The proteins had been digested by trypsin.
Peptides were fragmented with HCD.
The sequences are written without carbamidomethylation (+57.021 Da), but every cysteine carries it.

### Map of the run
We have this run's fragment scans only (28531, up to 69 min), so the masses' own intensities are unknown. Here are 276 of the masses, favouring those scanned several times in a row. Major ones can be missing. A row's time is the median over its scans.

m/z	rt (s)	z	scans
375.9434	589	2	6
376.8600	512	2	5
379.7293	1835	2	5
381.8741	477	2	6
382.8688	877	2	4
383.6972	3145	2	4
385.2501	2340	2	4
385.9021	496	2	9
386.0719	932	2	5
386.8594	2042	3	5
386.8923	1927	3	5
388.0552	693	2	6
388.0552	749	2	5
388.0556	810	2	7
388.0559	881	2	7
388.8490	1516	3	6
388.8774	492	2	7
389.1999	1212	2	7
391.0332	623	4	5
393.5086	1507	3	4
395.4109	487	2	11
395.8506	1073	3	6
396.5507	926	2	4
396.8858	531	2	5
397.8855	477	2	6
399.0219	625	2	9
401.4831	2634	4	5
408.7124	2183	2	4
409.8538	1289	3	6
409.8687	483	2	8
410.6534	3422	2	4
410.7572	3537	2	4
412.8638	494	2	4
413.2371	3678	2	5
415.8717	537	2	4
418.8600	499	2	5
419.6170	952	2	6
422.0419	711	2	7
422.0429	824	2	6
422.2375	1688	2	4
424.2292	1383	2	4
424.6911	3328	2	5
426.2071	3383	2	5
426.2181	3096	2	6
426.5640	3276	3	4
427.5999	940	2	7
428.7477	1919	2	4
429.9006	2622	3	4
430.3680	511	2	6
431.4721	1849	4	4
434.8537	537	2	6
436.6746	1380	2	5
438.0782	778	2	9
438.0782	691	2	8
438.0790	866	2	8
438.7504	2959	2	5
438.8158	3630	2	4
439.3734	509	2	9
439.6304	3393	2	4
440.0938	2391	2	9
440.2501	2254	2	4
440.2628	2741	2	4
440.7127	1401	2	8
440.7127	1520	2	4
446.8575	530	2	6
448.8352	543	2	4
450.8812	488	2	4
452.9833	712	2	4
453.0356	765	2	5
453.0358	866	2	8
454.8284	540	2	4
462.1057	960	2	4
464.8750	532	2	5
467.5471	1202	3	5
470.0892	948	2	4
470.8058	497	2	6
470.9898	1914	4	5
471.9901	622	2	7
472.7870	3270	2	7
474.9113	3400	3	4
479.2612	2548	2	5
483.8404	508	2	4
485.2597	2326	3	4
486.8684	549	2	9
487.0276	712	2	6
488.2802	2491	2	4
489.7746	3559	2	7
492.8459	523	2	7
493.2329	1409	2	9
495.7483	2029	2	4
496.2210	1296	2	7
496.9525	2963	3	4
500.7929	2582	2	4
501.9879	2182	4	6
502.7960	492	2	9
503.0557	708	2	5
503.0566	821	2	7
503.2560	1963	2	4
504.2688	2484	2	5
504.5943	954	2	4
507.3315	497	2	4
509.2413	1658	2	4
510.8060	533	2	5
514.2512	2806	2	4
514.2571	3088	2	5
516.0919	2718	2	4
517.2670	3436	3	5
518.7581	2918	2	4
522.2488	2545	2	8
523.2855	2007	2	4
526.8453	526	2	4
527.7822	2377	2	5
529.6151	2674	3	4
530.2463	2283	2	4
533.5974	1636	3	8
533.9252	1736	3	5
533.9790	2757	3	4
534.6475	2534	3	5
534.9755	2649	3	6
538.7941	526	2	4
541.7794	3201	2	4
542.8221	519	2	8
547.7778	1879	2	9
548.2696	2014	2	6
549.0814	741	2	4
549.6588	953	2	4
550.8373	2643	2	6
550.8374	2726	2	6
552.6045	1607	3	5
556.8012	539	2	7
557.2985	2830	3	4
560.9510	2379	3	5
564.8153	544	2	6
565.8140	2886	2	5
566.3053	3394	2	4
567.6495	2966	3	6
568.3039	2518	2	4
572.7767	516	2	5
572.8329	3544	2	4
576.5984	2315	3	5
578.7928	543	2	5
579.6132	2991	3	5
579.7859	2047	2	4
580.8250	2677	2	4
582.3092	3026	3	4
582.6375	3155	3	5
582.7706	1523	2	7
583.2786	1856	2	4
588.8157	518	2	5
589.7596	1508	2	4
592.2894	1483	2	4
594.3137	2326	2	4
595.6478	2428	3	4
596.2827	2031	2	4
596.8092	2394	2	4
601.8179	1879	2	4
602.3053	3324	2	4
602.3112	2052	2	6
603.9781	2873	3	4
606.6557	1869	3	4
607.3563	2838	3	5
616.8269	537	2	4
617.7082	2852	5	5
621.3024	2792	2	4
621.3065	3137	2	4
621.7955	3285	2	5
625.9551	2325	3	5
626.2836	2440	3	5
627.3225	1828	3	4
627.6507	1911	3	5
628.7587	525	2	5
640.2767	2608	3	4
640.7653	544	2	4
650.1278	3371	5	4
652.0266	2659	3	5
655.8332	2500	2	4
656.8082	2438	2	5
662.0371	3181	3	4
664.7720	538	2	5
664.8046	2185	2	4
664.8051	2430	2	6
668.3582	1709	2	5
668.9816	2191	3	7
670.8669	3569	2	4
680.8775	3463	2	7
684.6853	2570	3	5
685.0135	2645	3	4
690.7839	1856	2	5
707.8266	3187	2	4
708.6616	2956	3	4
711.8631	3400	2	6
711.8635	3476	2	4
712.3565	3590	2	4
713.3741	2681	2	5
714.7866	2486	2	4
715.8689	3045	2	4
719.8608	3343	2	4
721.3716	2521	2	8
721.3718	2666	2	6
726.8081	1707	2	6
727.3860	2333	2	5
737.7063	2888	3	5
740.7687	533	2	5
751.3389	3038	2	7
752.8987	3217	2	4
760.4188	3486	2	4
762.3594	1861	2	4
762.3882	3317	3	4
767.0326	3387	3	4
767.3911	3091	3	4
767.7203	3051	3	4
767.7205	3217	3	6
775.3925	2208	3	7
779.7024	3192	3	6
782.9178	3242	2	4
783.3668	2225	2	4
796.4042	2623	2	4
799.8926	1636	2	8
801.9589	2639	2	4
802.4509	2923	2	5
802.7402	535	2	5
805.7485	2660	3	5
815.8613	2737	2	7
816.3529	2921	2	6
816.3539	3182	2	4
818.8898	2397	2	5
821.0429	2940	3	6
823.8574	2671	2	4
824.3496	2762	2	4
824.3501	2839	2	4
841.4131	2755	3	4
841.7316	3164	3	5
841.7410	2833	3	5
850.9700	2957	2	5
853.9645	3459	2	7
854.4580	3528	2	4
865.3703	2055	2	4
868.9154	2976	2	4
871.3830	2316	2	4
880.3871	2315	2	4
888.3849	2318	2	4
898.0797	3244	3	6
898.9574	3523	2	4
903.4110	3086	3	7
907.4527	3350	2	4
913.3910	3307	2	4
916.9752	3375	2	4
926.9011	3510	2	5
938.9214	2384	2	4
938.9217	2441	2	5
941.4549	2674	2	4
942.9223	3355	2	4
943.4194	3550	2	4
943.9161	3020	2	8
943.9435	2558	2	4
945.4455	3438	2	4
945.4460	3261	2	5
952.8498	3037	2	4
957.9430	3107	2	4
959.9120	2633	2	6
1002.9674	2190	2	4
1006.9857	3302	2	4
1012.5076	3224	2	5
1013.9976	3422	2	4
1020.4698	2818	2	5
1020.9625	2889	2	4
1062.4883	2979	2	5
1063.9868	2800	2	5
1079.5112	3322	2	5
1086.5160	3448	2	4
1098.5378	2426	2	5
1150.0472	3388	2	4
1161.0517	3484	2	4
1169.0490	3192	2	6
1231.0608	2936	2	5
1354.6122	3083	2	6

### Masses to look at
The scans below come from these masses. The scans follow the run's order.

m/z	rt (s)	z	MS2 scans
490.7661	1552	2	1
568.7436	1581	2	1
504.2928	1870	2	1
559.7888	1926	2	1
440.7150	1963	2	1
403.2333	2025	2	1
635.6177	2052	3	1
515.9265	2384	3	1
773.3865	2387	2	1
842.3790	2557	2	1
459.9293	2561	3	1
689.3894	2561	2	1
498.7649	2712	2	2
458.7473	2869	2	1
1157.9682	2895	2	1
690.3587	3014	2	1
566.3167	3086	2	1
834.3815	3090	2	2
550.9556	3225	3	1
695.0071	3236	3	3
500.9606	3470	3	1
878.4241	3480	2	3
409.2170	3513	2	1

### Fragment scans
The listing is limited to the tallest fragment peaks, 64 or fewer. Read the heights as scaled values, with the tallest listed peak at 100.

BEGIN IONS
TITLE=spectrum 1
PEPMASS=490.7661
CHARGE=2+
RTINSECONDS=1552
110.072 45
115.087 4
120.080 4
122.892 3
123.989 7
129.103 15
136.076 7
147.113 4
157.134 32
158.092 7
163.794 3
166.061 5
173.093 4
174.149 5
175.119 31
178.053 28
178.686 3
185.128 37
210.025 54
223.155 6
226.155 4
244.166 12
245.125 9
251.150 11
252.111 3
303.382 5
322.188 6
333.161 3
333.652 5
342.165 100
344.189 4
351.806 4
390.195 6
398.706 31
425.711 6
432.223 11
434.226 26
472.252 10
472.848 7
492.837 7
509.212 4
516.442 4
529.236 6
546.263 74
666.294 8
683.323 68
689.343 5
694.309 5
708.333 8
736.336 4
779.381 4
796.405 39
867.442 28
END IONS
Peak annotations:
y1 +R 175.119
y3 +QE 432.223
y4 +N 546.263
y5 +H 683.323
y5++ 342.165
y6 +L 796.405
y6++ 398.706
y7 +A 867.442
y7++ 434.226
b2 +IA 185.128
y1-NH3 158.092
y4-NH3 529.236
y5-NH3 666.294
y5-H2O++ 333.161
y5-NH3++ 333.652
y6-NH3 779.381
y6-NH3++ 390.195
y7-NH3++ 425.711
a2 157.134
internal LH-CO 223.155
internal LH 251.150
internal HN 252.111
internal ALH 322.188
internal HNQE 509.212
H immonium 110.072
Leading candidate: IALHNQER
Assignment confidence: secure

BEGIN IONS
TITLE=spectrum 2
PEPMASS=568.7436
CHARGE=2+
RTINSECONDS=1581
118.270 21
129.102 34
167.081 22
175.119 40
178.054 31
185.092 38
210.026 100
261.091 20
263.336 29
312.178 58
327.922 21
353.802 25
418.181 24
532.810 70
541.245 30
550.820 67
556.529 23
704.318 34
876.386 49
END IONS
Peak annotations:
y1 +R 175.119
y2 +H 312.178
y4 +ND 541.245
y5 +Y 704.318
y7 +TA 876.386
b2 +EM 261.091
Leading candidate: EMTAYNDHR
Assignment confidence: probable

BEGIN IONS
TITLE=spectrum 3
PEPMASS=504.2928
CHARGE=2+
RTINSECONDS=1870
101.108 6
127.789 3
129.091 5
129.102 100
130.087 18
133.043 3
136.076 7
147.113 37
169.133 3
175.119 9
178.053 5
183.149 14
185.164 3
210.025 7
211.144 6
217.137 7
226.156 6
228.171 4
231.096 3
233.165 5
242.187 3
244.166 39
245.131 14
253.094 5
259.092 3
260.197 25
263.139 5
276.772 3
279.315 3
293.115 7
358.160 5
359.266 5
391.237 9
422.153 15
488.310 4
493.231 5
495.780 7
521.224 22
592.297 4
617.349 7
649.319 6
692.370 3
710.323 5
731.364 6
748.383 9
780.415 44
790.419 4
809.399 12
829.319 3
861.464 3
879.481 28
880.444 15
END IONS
Peak annotations:
y1 +K 147.113
y2 +I 260.197
y3 +V 359.266
y4 +E 488.310
y5 +E 617.349
y6 +Y 780.415
y7 +V 879.481
b2 +KV 228.171
b3 +Y 391.237
b5 +EE 649.319
b6 +V 748.383
b7 +I 861.464
y1-H2O 129.102
y1-NH3 130.087
y2-H2O 242.187
b2-NH3 211.144
b6-NH3 731.364
a1 101.108
precursor-NH3++ 495.780
internal EEV 358.160
internal YEE 422.153
internal VYEE 521.224
Y immonium 136.076
Leading candidate: KVYEEVIK
Assignment confidence: secure

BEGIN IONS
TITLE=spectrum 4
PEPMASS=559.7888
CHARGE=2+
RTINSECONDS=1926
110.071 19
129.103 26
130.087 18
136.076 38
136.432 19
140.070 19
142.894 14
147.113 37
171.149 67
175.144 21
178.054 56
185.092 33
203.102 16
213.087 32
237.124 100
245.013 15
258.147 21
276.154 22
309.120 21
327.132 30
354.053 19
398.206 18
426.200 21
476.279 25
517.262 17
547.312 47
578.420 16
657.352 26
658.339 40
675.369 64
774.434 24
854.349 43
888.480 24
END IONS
Peak annotations:
y1 +K 147.113
y2 +E 276.154
y4 +SL 476.279
y5 +A 547.312
y6 +Q 675.369
y7 +V 774.434
y8 +N 888.480
y1-H2O 129.103
y1-NH3 130.087
y2-H2O 258.147
y6-H2O 657.352
y6-NH3 658.339
b2-H2O 213.087
b3-H2O 327.132
b4-H2O 426.200
a2 203.102
Leading candidate: ETNVQASLEK
Assignment confidence: secure

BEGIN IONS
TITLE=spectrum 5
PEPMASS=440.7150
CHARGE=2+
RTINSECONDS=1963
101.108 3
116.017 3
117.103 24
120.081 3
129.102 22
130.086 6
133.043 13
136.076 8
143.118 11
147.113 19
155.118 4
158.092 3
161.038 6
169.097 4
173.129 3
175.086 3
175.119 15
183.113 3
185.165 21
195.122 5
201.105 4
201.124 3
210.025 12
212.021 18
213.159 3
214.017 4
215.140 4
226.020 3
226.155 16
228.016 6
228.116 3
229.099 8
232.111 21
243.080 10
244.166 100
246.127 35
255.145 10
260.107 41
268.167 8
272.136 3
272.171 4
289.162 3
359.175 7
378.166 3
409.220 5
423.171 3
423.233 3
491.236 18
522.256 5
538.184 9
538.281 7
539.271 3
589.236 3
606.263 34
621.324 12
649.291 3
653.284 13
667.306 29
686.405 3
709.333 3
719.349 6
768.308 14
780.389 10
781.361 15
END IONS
Peak annotations:
y1 +K 147.113
y2 +P 244.166
y4 +YD 522.256
y5 +V 621.324
y6 +C 781.361
b2 +VC 260.107
b3 +V 359.175
y1-H2O 129.102
y1-NH3 130.086
y2-H2O 226.155
a2 232.111
internal VYD 378.166
internal CVY 423.171
K immonium 101.108
C(cam) immonium 133.043
Y immonium 136.076
Leading candidate: VCVYDPK
Assignment confidence: secure

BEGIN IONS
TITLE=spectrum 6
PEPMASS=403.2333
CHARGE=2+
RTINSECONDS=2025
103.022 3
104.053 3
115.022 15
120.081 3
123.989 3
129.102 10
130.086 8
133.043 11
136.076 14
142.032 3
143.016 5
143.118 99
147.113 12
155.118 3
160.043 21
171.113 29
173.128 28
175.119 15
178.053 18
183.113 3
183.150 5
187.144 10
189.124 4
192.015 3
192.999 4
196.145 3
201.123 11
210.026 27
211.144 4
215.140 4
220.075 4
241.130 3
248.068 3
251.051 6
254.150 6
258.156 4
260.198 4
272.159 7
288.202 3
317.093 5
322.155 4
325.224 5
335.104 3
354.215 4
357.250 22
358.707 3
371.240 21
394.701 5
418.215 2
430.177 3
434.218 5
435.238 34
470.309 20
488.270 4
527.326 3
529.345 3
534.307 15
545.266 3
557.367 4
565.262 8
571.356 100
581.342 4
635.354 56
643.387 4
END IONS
Peak annotations:
y1 +R 175.119
y2 +M[Oxidation] 322.155
y3 +L 435.238
y4 +V 534.307
y5 +T 635.354
b2 +AV 171.113
b3 +T 272.159
y2-CH4SO 258.156
y3-CH4SO 371.240
y3-NH3 418.215
y4-CH4SO 470.309
y5-CH4SO 571.356
y6-H2O++ 358.707
b3-H2O 254.150
a2 143.118
M immonium 104.053
Leading candidate: AVTVLM[Oxidation]R
Assignment confidence: secure

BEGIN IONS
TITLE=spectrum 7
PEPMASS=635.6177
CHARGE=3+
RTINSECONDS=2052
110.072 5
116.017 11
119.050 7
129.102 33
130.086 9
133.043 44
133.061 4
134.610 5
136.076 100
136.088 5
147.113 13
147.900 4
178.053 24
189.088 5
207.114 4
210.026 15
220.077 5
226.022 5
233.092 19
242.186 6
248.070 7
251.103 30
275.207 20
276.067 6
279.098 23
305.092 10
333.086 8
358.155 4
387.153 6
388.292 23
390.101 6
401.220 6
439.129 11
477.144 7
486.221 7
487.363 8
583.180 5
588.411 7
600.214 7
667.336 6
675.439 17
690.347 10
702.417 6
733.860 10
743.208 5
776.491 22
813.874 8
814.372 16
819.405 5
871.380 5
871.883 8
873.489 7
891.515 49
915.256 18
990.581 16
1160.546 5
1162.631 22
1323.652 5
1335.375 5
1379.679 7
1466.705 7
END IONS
Peak annotations:
y1 +K 147.113
y2 +K 275.207
y3 +I 388.292
y4 +V 487.363
y5 +T 588.411
y6 +S 675.439
y7 +T 776.491
y8 +D 891.515
y9 +V 990.581
y11 +GD 1162.631
y13 +GC 1379.679
y13++ 690.347
y14 +S 1466.705
y14++ 733.860
y15++ +C 813.874
y16++ +D 871.380
b2 +YD 279.098
b3 +C 439.129
b5 +SG 583.180
b6 +C 743.208
b8 +GD 915.256
y1-H2O 129.102
y1-NH3 130.086
a2 251.103
internal TS 189.088
internal IK 242.186
internal CS 248.070
internal DC 276.067
internal CSG 305.092
internal CGD 333.086
internal GDVD 387.153
C(cam) immonium 133.043
Y immonium 136.076
y16++ iso1 871.883
Leading candidate: YDCSGCGDVDTSTVIKK
Assignment confidence: secure

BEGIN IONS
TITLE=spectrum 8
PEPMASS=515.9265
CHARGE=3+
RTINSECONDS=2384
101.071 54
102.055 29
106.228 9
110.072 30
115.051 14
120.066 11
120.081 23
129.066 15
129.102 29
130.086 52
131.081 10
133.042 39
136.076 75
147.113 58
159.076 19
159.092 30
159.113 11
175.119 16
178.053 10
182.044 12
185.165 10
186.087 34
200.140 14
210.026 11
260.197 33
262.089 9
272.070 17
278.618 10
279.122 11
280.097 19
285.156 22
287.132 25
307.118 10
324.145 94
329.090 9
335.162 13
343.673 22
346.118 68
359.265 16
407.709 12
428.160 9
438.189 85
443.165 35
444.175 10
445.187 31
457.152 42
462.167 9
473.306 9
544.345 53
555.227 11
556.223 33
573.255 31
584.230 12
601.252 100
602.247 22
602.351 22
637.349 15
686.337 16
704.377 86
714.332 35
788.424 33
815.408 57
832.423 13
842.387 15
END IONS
Peak annotations:
y1 +K 147.113
y2 +I 260.197
y3 +V 359.265
y5 +GQ 544.345
y6 +C 704.377
b2 +WH 324.145
b3 +N 438.189
b4 +Y 601.252
b5 +L 714.332
b6 +Q 842.387
y1-H2O 129.102
y1-NH3 130.086
y7-NH3 815.408
b4-NH3 584.230
a4 573.255
a5 686.337
internal GQ 186.087
internal GQV 285.156
internal QCG 346.118
internal CGQV 445.187
Q immonium 101.071
H immonium 110.072
C(cam) immonium 133.042
Y immonium 136.076
W immonium 159.092
Leading candidate: WHNYLQCGQVIK
Assignment confidence: secure

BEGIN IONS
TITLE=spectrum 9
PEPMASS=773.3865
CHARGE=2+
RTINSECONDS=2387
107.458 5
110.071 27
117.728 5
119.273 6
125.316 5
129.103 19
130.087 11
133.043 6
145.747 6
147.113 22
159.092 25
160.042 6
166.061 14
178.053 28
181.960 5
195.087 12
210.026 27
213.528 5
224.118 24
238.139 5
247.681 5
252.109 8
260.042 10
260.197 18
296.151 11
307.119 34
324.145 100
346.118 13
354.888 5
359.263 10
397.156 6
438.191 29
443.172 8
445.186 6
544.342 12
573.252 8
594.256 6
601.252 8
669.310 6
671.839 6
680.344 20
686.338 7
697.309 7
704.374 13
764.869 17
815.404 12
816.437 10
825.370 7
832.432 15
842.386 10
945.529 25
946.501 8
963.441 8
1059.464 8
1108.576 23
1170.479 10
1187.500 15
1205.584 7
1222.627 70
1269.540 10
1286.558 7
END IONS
The same neutral mass as scan 8, at another charge and at about the same time. Shared peaks include scan 8's b3, b4, b6, y1, y2, y3, y5 and y6.
Peak annotations:
y1 +K 147.113
y2 +I 260.197
y3 +V 359.263
y5 +GQ 544.342
y6 +C 704.374
y7 +Q 832.432
y8 +L 945.529
y9 +Y 1108.576
y10 +N 1222.627
y11++ +H 680.344
b2 +WH 324.145
b3 +N 438.191
b4 +Y 601.252
b6 +LQ 842.386
b8 +CG 1059.464
b9 +Q 1187.500
b9++ 594.256
b10 +V 1286.558
y1-H2O 129.103
y1-NH3 130.087
y7-NH3 815.404
y10-NH3 1205.584
y11-NH3++ 671.839
b5-NH3 697.309
b6-NH3 825.370
b9-NH3 1170.479
b10-NH3 1269.540
a2 296.151
a4 573.252
precursor-NH3++ 764.869
internal HN 252.109
internal QCG 346.118
internal CGQV 445.186
H immonium 110.071
C(cam) immonium 133.043
W immonium 159.092
Leading candidate: WHNYLQCGQVIK
Assignment confidence: secure

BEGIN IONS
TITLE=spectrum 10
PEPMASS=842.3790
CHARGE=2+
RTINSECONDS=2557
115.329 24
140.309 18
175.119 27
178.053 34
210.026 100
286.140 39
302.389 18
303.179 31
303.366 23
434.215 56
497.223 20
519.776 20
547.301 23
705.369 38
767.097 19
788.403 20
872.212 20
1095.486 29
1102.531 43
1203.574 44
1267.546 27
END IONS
Peak annotations:
y1 +R 175.119
y2 +Q 303.179
y3 +M 434.215
y4 +L 547.301
y6 +SA 705.369
y9 +DQM[Oxidation] 1095.486
b3 +LDG 286.140
y7-CH4SO 788.403
y10-CH4SO 1102.531
y11-CH4SO 1203.574
Leading candidate: LDGMTADQM[Oxidation]SALMQR
Assignment confidence: secure

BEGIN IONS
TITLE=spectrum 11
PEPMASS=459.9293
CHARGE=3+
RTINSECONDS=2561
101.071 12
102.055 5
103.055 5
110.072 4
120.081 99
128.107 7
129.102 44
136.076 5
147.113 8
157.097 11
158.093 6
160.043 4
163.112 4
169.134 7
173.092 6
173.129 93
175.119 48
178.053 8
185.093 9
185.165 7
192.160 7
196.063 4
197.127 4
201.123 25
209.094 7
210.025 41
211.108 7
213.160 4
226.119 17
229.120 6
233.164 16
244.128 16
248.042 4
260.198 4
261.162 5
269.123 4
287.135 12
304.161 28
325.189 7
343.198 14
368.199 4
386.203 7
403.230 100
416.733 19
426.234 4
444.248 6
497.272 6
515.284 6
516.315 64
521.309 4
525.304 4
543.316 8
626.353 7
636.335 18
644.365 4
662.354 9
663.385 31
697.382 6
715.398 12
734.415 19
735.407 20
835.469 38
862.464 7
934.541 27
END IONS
Peak annotations:
y1 +R 175.119
y2 +E 304.161
y3 +V 403.230
y4 +I 516.315
y5 +F 663.385
y6 +A 734.415
y7 +T 835.469
y8 +V 934.541
b2 +TV 201.123
b4 +DK 444.248
b5 +V 543.316
b6 +T 644.365
b7 +A 715.398
b8 +F 862.464
y1-NH3 158.093
y2-NH3 287.135
y3-NH3 386.203
b4-H2O 426.234
b5-H2O 525.304
b6-H2O 626.353
b7-H2O 697.382
a2 173.129
internal TA 173.092
internal IV-CO 185.165
internal VE-H2O 211.108
internal IV 213.160
internal VE 229.120
internal FI-CO 233.164
internal DK 244.128
internal FI 261.162
internal VDK 343.198
E immonium 102.055
F immonium 120.081
Leading candidate: TVDKVTAFIVER
Assignment confidence: secure

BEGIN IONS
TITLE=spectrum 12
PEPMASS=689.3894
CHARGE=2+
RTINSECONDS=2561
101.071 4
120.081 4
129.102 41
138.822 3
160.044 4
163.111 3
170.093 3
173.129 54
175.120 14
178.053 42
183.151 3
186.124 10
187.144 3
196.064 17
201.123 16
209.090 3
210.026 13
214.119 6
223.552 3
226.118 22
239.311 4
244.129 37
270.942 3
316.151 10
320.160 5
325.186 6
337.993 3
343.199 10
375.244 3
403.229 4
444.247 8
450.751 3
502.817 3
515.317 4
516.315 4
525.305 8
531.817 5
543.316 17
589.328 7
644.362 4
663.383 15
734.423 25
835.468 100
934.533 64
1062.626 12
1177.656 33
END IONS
The same neutral mass as scan 11, in a different charge state and at about the same time. Shared peaks include scan 11's b6, y1, y3, y4, y5, y6, y7 and y8.
Peak annotations:
y1 +R 175.120
y3 +VE 403.229
y4 +I 516.315
y5 +F 663.383
y6 +A 734.423
y7 +T 835.468
y8 +V 934.533
y9 +K 1062.626
y9++ 531.817
y10 +D 1177.656
y10++ 589.328
b2 +TV 201.123
b3 +D 316.151
b4 +K 444.247
b5 +V 543.316
b6 +T 644.362
b5-H2O 525.305
a2 173.129
a5 515.317
internal DK 244.129
internal TAF 320.160
internal VDK 343.199
F immonium 120.081
Leading candidate: TVDKVTAFIVER
Assignment confidence: secure

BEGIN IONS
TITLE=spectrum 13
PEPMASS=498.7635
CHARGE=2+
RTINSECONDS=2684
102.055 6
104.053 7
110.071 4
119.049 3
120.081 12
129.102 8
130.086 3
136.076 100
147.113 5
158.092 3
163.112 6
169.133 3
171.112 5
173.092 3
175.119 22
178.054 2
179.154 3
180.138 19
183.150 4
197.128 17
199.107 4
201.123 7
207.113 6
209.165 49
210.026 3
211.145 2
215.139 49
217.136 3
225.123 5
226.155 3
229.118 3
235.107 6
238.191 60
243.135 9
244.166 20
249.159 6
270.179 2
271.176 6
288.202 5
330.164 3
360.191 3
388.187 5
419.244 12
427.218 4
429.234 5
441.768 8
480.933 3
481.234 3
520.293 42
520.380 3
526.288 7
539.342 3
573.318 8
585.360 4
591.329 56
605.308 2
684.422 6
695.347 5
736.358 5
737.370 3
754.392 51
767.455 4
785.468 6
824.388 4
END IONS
Peak annotations:
y1 +R 175.119
y2 +L 288.202
y3 +M 419.244
y4 +T 520.293
y5 +A 591.329
y6 +Y 754.392
b2 +EL 243.135
y1-NH3 158.092
y2-NH3 271.176
y5-H2O 573.318
y6-NH3 737.370
b2-H2O 225.123
b3-H2O 388.187
a1 102.055
a2 215.139
internal AT 173.092
internal YA-CO 207.113
internal YA 235.107
M immonium 104.053
Y immonium 136.076
Leading candidate: ELYATMLR
Assignment confidence: secure

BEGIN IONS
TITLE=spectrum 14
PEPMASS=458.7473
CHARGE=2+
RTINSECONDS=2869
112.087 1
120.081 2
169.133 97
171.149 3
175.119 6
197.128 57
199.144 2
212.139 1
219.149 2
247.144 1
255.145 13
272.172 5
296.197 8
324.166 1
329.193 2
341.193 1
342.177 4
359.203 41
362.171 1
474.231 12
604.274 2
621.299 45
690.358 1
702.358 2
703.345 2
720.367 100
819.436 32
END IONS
Peak annotations: no assignments
Leading candidate: none found

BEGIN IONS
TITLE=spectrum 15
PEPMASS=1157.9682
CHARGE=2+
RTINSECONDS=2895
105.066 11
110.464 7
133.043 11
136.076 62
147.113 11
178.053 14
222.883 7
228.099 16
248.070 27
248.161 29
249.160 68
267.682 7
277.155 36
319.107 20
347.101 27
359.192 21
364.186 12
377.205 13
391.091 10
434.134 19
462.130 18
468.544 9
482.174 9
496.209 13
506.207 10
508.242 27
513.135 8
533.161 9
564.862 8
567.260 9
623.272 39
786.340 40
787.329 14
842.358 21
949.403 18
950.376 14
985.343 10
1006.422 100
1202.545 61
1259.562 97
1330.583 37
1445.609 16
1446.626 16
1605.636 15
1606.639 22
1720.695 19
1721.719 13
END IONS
Peak annotations:
y1 +K 147.113
y2 +T 248.161
y3 +E 377.205
y4 +M 508.242
y5 +D 623.272
y6 +Y 786.340
y7 +Y 949.403
y8 +G 1006.422
y10 +PV 1202.545
y11 +G 1259.562
y12 +A 1330.583
y13 +D 1445.609
y14 +C 1605.636
y15 +D 1720.695
b2 +YL 277.155
b3 +S 364.186
b8 985.343
y3-H2O 359.192
b4-H2O 506.207
a2 249.160
internal SC 248.070
internal SCA 319.107
internal CAD 347.101
internal DCD 391.091
internal SCAD 434.134
internal ADCD 462.130
C(cam) immonium 133.043
Y immonium 136.076
y14 iso1 1606.639
Leading candidate: YLSCADCDAGPVGYYDMETK
Assignment confidence: secure

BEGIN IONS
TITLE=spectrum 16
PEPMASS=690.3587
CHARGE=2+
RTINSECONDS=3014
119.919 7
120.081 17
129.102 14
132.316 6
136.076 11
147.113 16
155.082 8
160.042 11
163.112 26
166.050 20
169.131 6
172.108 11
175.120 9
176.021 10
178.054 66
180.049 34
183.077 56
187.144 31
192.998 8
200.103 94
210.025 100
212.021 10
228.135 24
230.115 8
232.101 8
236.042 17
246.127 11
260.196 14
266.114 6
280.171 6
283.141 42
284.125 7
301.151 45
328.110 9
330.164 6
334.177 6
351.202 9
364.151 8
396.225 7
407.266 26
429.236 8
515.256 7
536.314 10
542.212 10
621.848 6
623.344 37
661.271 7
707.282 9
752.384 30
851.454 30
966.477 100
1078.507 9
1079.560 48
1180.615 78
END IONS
Peak annotations:
y1 +K 147.113
y2 +L 260.196
y3 +F 407.266
y4 +E 536.314
y5 +S 623.344
y6 +E 752.384
y7 +V 851.454
y8 +D 966.477
y9 +I 1079.560
y10 +T 1180.615
b2 +AQ 200.103
b3 +T 301.151
y1-H2O 129.102
b2-NH3 183.077
b3-H2O 283.141
b3-NH3 284.125
b4-H2O 396.225
a2 172.108
internal QT 230.115
internal TID 330.164
internal SEF 364.151
internal TIDV 429.236
F immonium 120.081
Leading candidate: AQTIDVESEFLK
Assignment confidence: secure

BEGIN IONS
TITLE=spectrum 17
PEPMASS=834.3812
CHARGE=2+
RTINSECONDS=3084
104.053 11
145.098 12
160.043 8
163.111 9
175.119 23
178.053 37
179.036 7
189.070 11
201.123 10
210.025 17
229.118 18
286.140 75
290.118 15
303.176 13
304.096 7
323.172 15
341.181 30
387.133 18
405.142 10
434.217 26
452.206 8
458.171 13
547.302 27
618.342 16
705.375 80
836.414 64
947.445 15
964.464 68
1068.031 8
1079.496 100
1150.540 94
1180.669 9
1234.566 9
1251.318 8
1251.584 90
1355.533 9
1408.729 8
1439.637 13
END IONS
Relative to scan 10, this peptide measures about 16.00 Da lighter. Shared peaks include that scan's b3, y1, y2, y3, y4 and y6. Moved by the same mass: scan 10's y9 to 1079.496.
Peak annotations:
y1 +R 175.119
y2 +Q 303.176
y3 +M 434.217
y4 +L 547.302
y5 +A 618.342
y6 +S 705.375
y7 +M 836.414
y8 +Q 964.464
y9 +D 1079.496
y10 +A 1150.540
y11 +T 1251.584
y13 +GM 1439.637
b2 +LD 229.118
b3 +G 286.140
b12 1234.566
y8-NH3 947.445
a2 201.123
internal GM 189.070
internal GMT 290.118
internal DGM 304.096
internal DGMT 405.142
M immonium 104.053
Leading candidate: LDGMTADQMSALMQR
Assignment confidence: secure

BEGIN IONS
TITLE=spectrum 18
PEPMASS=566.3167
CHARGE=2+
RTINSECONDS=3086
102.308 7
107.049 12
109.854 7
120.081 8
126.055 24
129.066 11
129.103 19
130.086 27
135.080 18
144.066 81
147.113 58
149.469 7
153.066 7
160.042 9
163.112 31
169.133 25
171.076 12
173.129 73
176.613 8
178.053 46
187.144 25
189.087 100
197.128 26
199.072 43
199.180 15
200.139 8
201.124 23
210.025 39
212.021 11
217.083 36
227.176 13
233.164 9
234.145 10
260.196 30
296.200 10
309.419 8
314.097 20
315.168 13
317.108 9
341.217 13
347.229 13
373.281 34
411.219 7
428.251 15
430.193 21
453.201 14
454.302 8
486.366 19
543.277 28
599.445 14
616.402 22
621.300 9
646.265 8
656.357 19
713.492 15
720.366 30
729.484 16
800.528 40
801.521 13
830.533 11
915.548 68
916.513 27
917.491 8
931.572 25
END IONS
Peak annotations:
y1 +K 147.113
y2 +I 260.196
y3 +L 373.281
y4 +L 486.366
y5 +L 599.445
y6 +N 713.492
y7 +S 800.528
y8 +D 915.548
b2 +DT 217.083
b6 646.265
y1-H2O 129.103
y1-NH3 130.086
b2-H2O 199.072
b3-H2O 314.097
a2 189.087
internal SNL 315.168
internal DSN 317.108
internal NLL 341.217
internal SNLL 428.251
internal DSNL 430.193
internal NLLL 454.302
Leading candidate: DTDSNLLLIK
Assignment confidence: secure

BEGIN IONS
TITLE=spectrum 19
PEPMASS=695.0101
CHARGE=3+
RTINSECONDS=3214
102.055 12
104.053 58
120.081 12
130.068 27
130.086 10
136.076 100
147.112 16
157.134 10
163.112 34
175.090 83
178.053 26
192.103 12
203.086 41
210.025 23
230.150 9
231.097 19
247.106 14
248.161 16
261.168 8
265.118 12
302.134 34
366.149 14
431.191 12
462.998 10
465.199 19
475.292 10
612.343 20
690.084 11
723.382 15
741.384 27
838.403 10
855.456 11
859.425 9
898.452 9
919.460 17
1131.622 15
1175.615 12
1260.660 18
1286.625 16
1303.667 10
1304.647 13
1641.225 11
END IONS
Peak annotations:
y1 +K 147.112
y2 +T 248.161
y10 1303.667
b2 +MA 203.086
b3 +Y 366.149
y1-NH3 130.086
y2-H2O 230.150
y10-NH3 1286.625
a2 175.090
internal TE 231.097
internal YT-H2O 247.106
internal YT 265.118
internal TEA 302.134
internal AYTE 465.199
E immonium 102.055
M immonium 104.053
Y immonium 136.076
Leading candidate: MAYTEAIEYLREHN[Deamidated]ITK
Assignment confidence: favoured

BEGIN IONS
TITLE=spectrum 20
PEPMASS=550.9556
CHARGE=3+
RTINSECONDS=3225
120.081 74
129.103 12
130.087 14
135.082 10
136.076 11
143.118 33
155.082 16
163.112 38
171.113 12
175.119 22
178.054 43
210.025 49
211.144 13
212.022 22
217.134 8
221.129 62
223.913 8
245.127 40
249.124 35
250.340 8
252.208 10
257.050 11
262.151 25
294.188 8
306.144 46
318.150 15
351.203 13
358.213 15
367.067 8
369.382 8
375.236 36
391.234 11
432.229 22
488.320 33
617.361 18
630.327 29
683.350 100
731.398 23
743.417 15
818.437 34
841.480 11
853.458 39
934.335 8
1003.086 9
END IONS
Peak annotations:
y1 +R 175.119
y2 +S 262.151
y3 +I 375.236
y4 +L 488.320
y5 +E 617.361
y7 +SN 818.437
b2 +GL 171.113
b3 +M[Oxidation] 318.150
y2-NH3 245.127
y3-NH3 358.213
b4-CH4SO 351.203
a2 143.118
F immonium 120.081
Leading candidate: GLM[Oxidation]PGLTFSNELISR
Assignment confidence: secure

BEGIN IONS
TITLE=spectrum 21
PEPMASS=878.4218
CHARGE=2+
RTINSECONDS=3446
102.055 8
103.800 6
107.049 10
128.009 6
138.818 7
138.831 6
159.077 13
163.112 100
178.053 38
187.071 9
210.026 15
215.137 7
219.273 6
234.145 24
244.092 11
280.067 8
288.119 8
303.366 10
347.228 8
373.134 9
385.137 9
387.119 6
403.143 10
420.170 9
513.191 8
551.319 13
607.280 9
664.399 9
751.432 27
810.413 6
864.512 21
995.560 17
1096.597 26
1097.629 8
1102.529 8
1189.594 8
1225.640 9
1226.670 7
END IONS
Peak annotations:
y2 +SK 234.145
y3 +I 347.228
y5 +GF 551.319
y6 +L 664.399
y7 +S 751.432
y8 +L 864.512
y9 +M 995.560
y10 +T 1096.597
y11 +E 1225.640
b2 +TG 159.077
b3 +E 288.119
b4 +D 403.143
b4-H2O 385.137
b5-H2O 513.191
internal EDQ 373.134
E immonium 102.055
Leading candidate: TGEDQETMLSLGFISK
Assignment confidence: probable

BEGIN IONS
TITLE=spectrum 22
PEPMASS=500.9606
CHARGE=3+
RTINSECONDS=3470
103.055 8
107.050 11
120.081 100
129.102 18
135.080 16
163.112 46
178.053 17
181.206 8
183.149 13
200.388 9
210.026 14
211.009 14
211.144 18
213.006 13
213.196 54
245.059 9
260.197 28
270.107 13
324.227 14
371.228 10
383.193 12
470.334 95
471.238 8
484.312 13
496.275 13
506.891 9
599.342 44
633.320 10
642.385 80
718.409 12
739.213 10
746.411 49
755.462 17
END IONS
Peak annotations:
y2 +LK 260.197
y4 +PL 470.334
y6 +GD 642.385
y7 +L 755.462
b3 +KLE 371.228
b4 +L 484.312
b5 +D 599.342
b6 +F 746.411
y1-H2O 129.102
internal PL-CO 183.149
internal PL 211.144
internal GDP 270.107
internal PLL 324.227
internal LGDP 383.193
F immonium 120.081
Leading candidate: KLELDFLGDPLLK
Assignment confidence: secure

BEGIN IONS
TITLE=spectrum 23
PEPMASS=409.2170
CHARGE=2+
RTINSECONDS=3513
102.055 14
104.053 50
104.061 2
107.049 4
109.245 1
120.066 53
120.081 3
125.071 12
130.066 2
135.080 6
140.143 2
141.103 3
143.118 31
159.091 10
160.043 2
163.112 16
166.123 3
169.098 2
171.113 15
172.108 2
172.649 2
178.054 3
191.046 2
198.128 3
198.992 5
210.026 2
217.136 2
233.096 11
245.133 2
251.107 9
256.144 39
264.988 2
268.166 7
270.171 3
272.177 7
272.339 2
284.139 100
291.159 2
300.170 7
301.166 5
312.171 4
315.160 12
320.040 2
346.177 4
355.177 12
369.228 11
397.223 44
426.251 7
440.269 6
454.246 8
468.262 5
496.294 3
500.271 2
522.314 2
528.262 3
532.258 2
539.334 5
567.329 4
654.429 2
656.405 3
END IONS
Peak annotations:
y1 +T 120.066
y2 +M 251.107
b2 +VA 171.113
b3 +P 268.166
b4 +W 454.246
b5 +I 567.329
y1-H2O 102.055
y2-H2O 233.096
y3-H2O 346.177
y4-H2O 532.258
a2 143.118
a4 426.251
a5 539.334
internal APW 355.177
internal PWI 397.223
internal APWI 468.262
internal PWIM 528.262
M immonium 104.053
W immonium 159.091
Leading candidate: VAPWIMT
Assignment confidence: probable

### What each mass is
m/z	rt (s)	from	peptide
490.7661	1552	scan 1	IALHNQER
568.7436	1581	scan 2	EMTAYNDHR
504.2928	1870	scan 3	KVYEEVIK
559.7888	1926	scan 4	ETNVQASLEK
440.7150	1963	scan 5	VCVYDPK
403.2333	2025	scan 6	AVTVLM[Oxidation]R
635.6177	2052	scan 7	YDCSGCGDVDTSTVIKK
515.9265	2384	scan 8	WHNYLQCGQVIK
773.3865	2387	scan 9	WHNYLQCGQVIK
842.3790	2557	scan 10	LDGMTADQM[Oxidation]SALMQR
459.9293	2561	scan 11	TVDKVTAFIVER
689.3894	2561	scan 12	TVDKVTAFIVER
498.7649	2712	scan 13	ELYATMLR
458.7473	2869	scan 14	no label
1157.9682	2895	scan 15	YLSCADCDAGPVGYYDMETK
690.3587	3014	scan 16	AQTIDVESEFLK
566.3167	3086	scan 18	DTDSNLLLIK
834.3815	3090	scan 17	LDGMTADQMSALMQR
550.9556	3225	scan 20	GLM[Oxidation]PGLTFSNELISR
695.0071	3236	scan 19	MAYTEAIEYLREHN[Deamidated]ITK (uncertain)
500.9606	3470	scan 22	KLELDFLGDPLLK
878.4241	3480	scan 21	TGEDQETMLSLGFISK
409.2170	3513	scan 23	VAPWIMT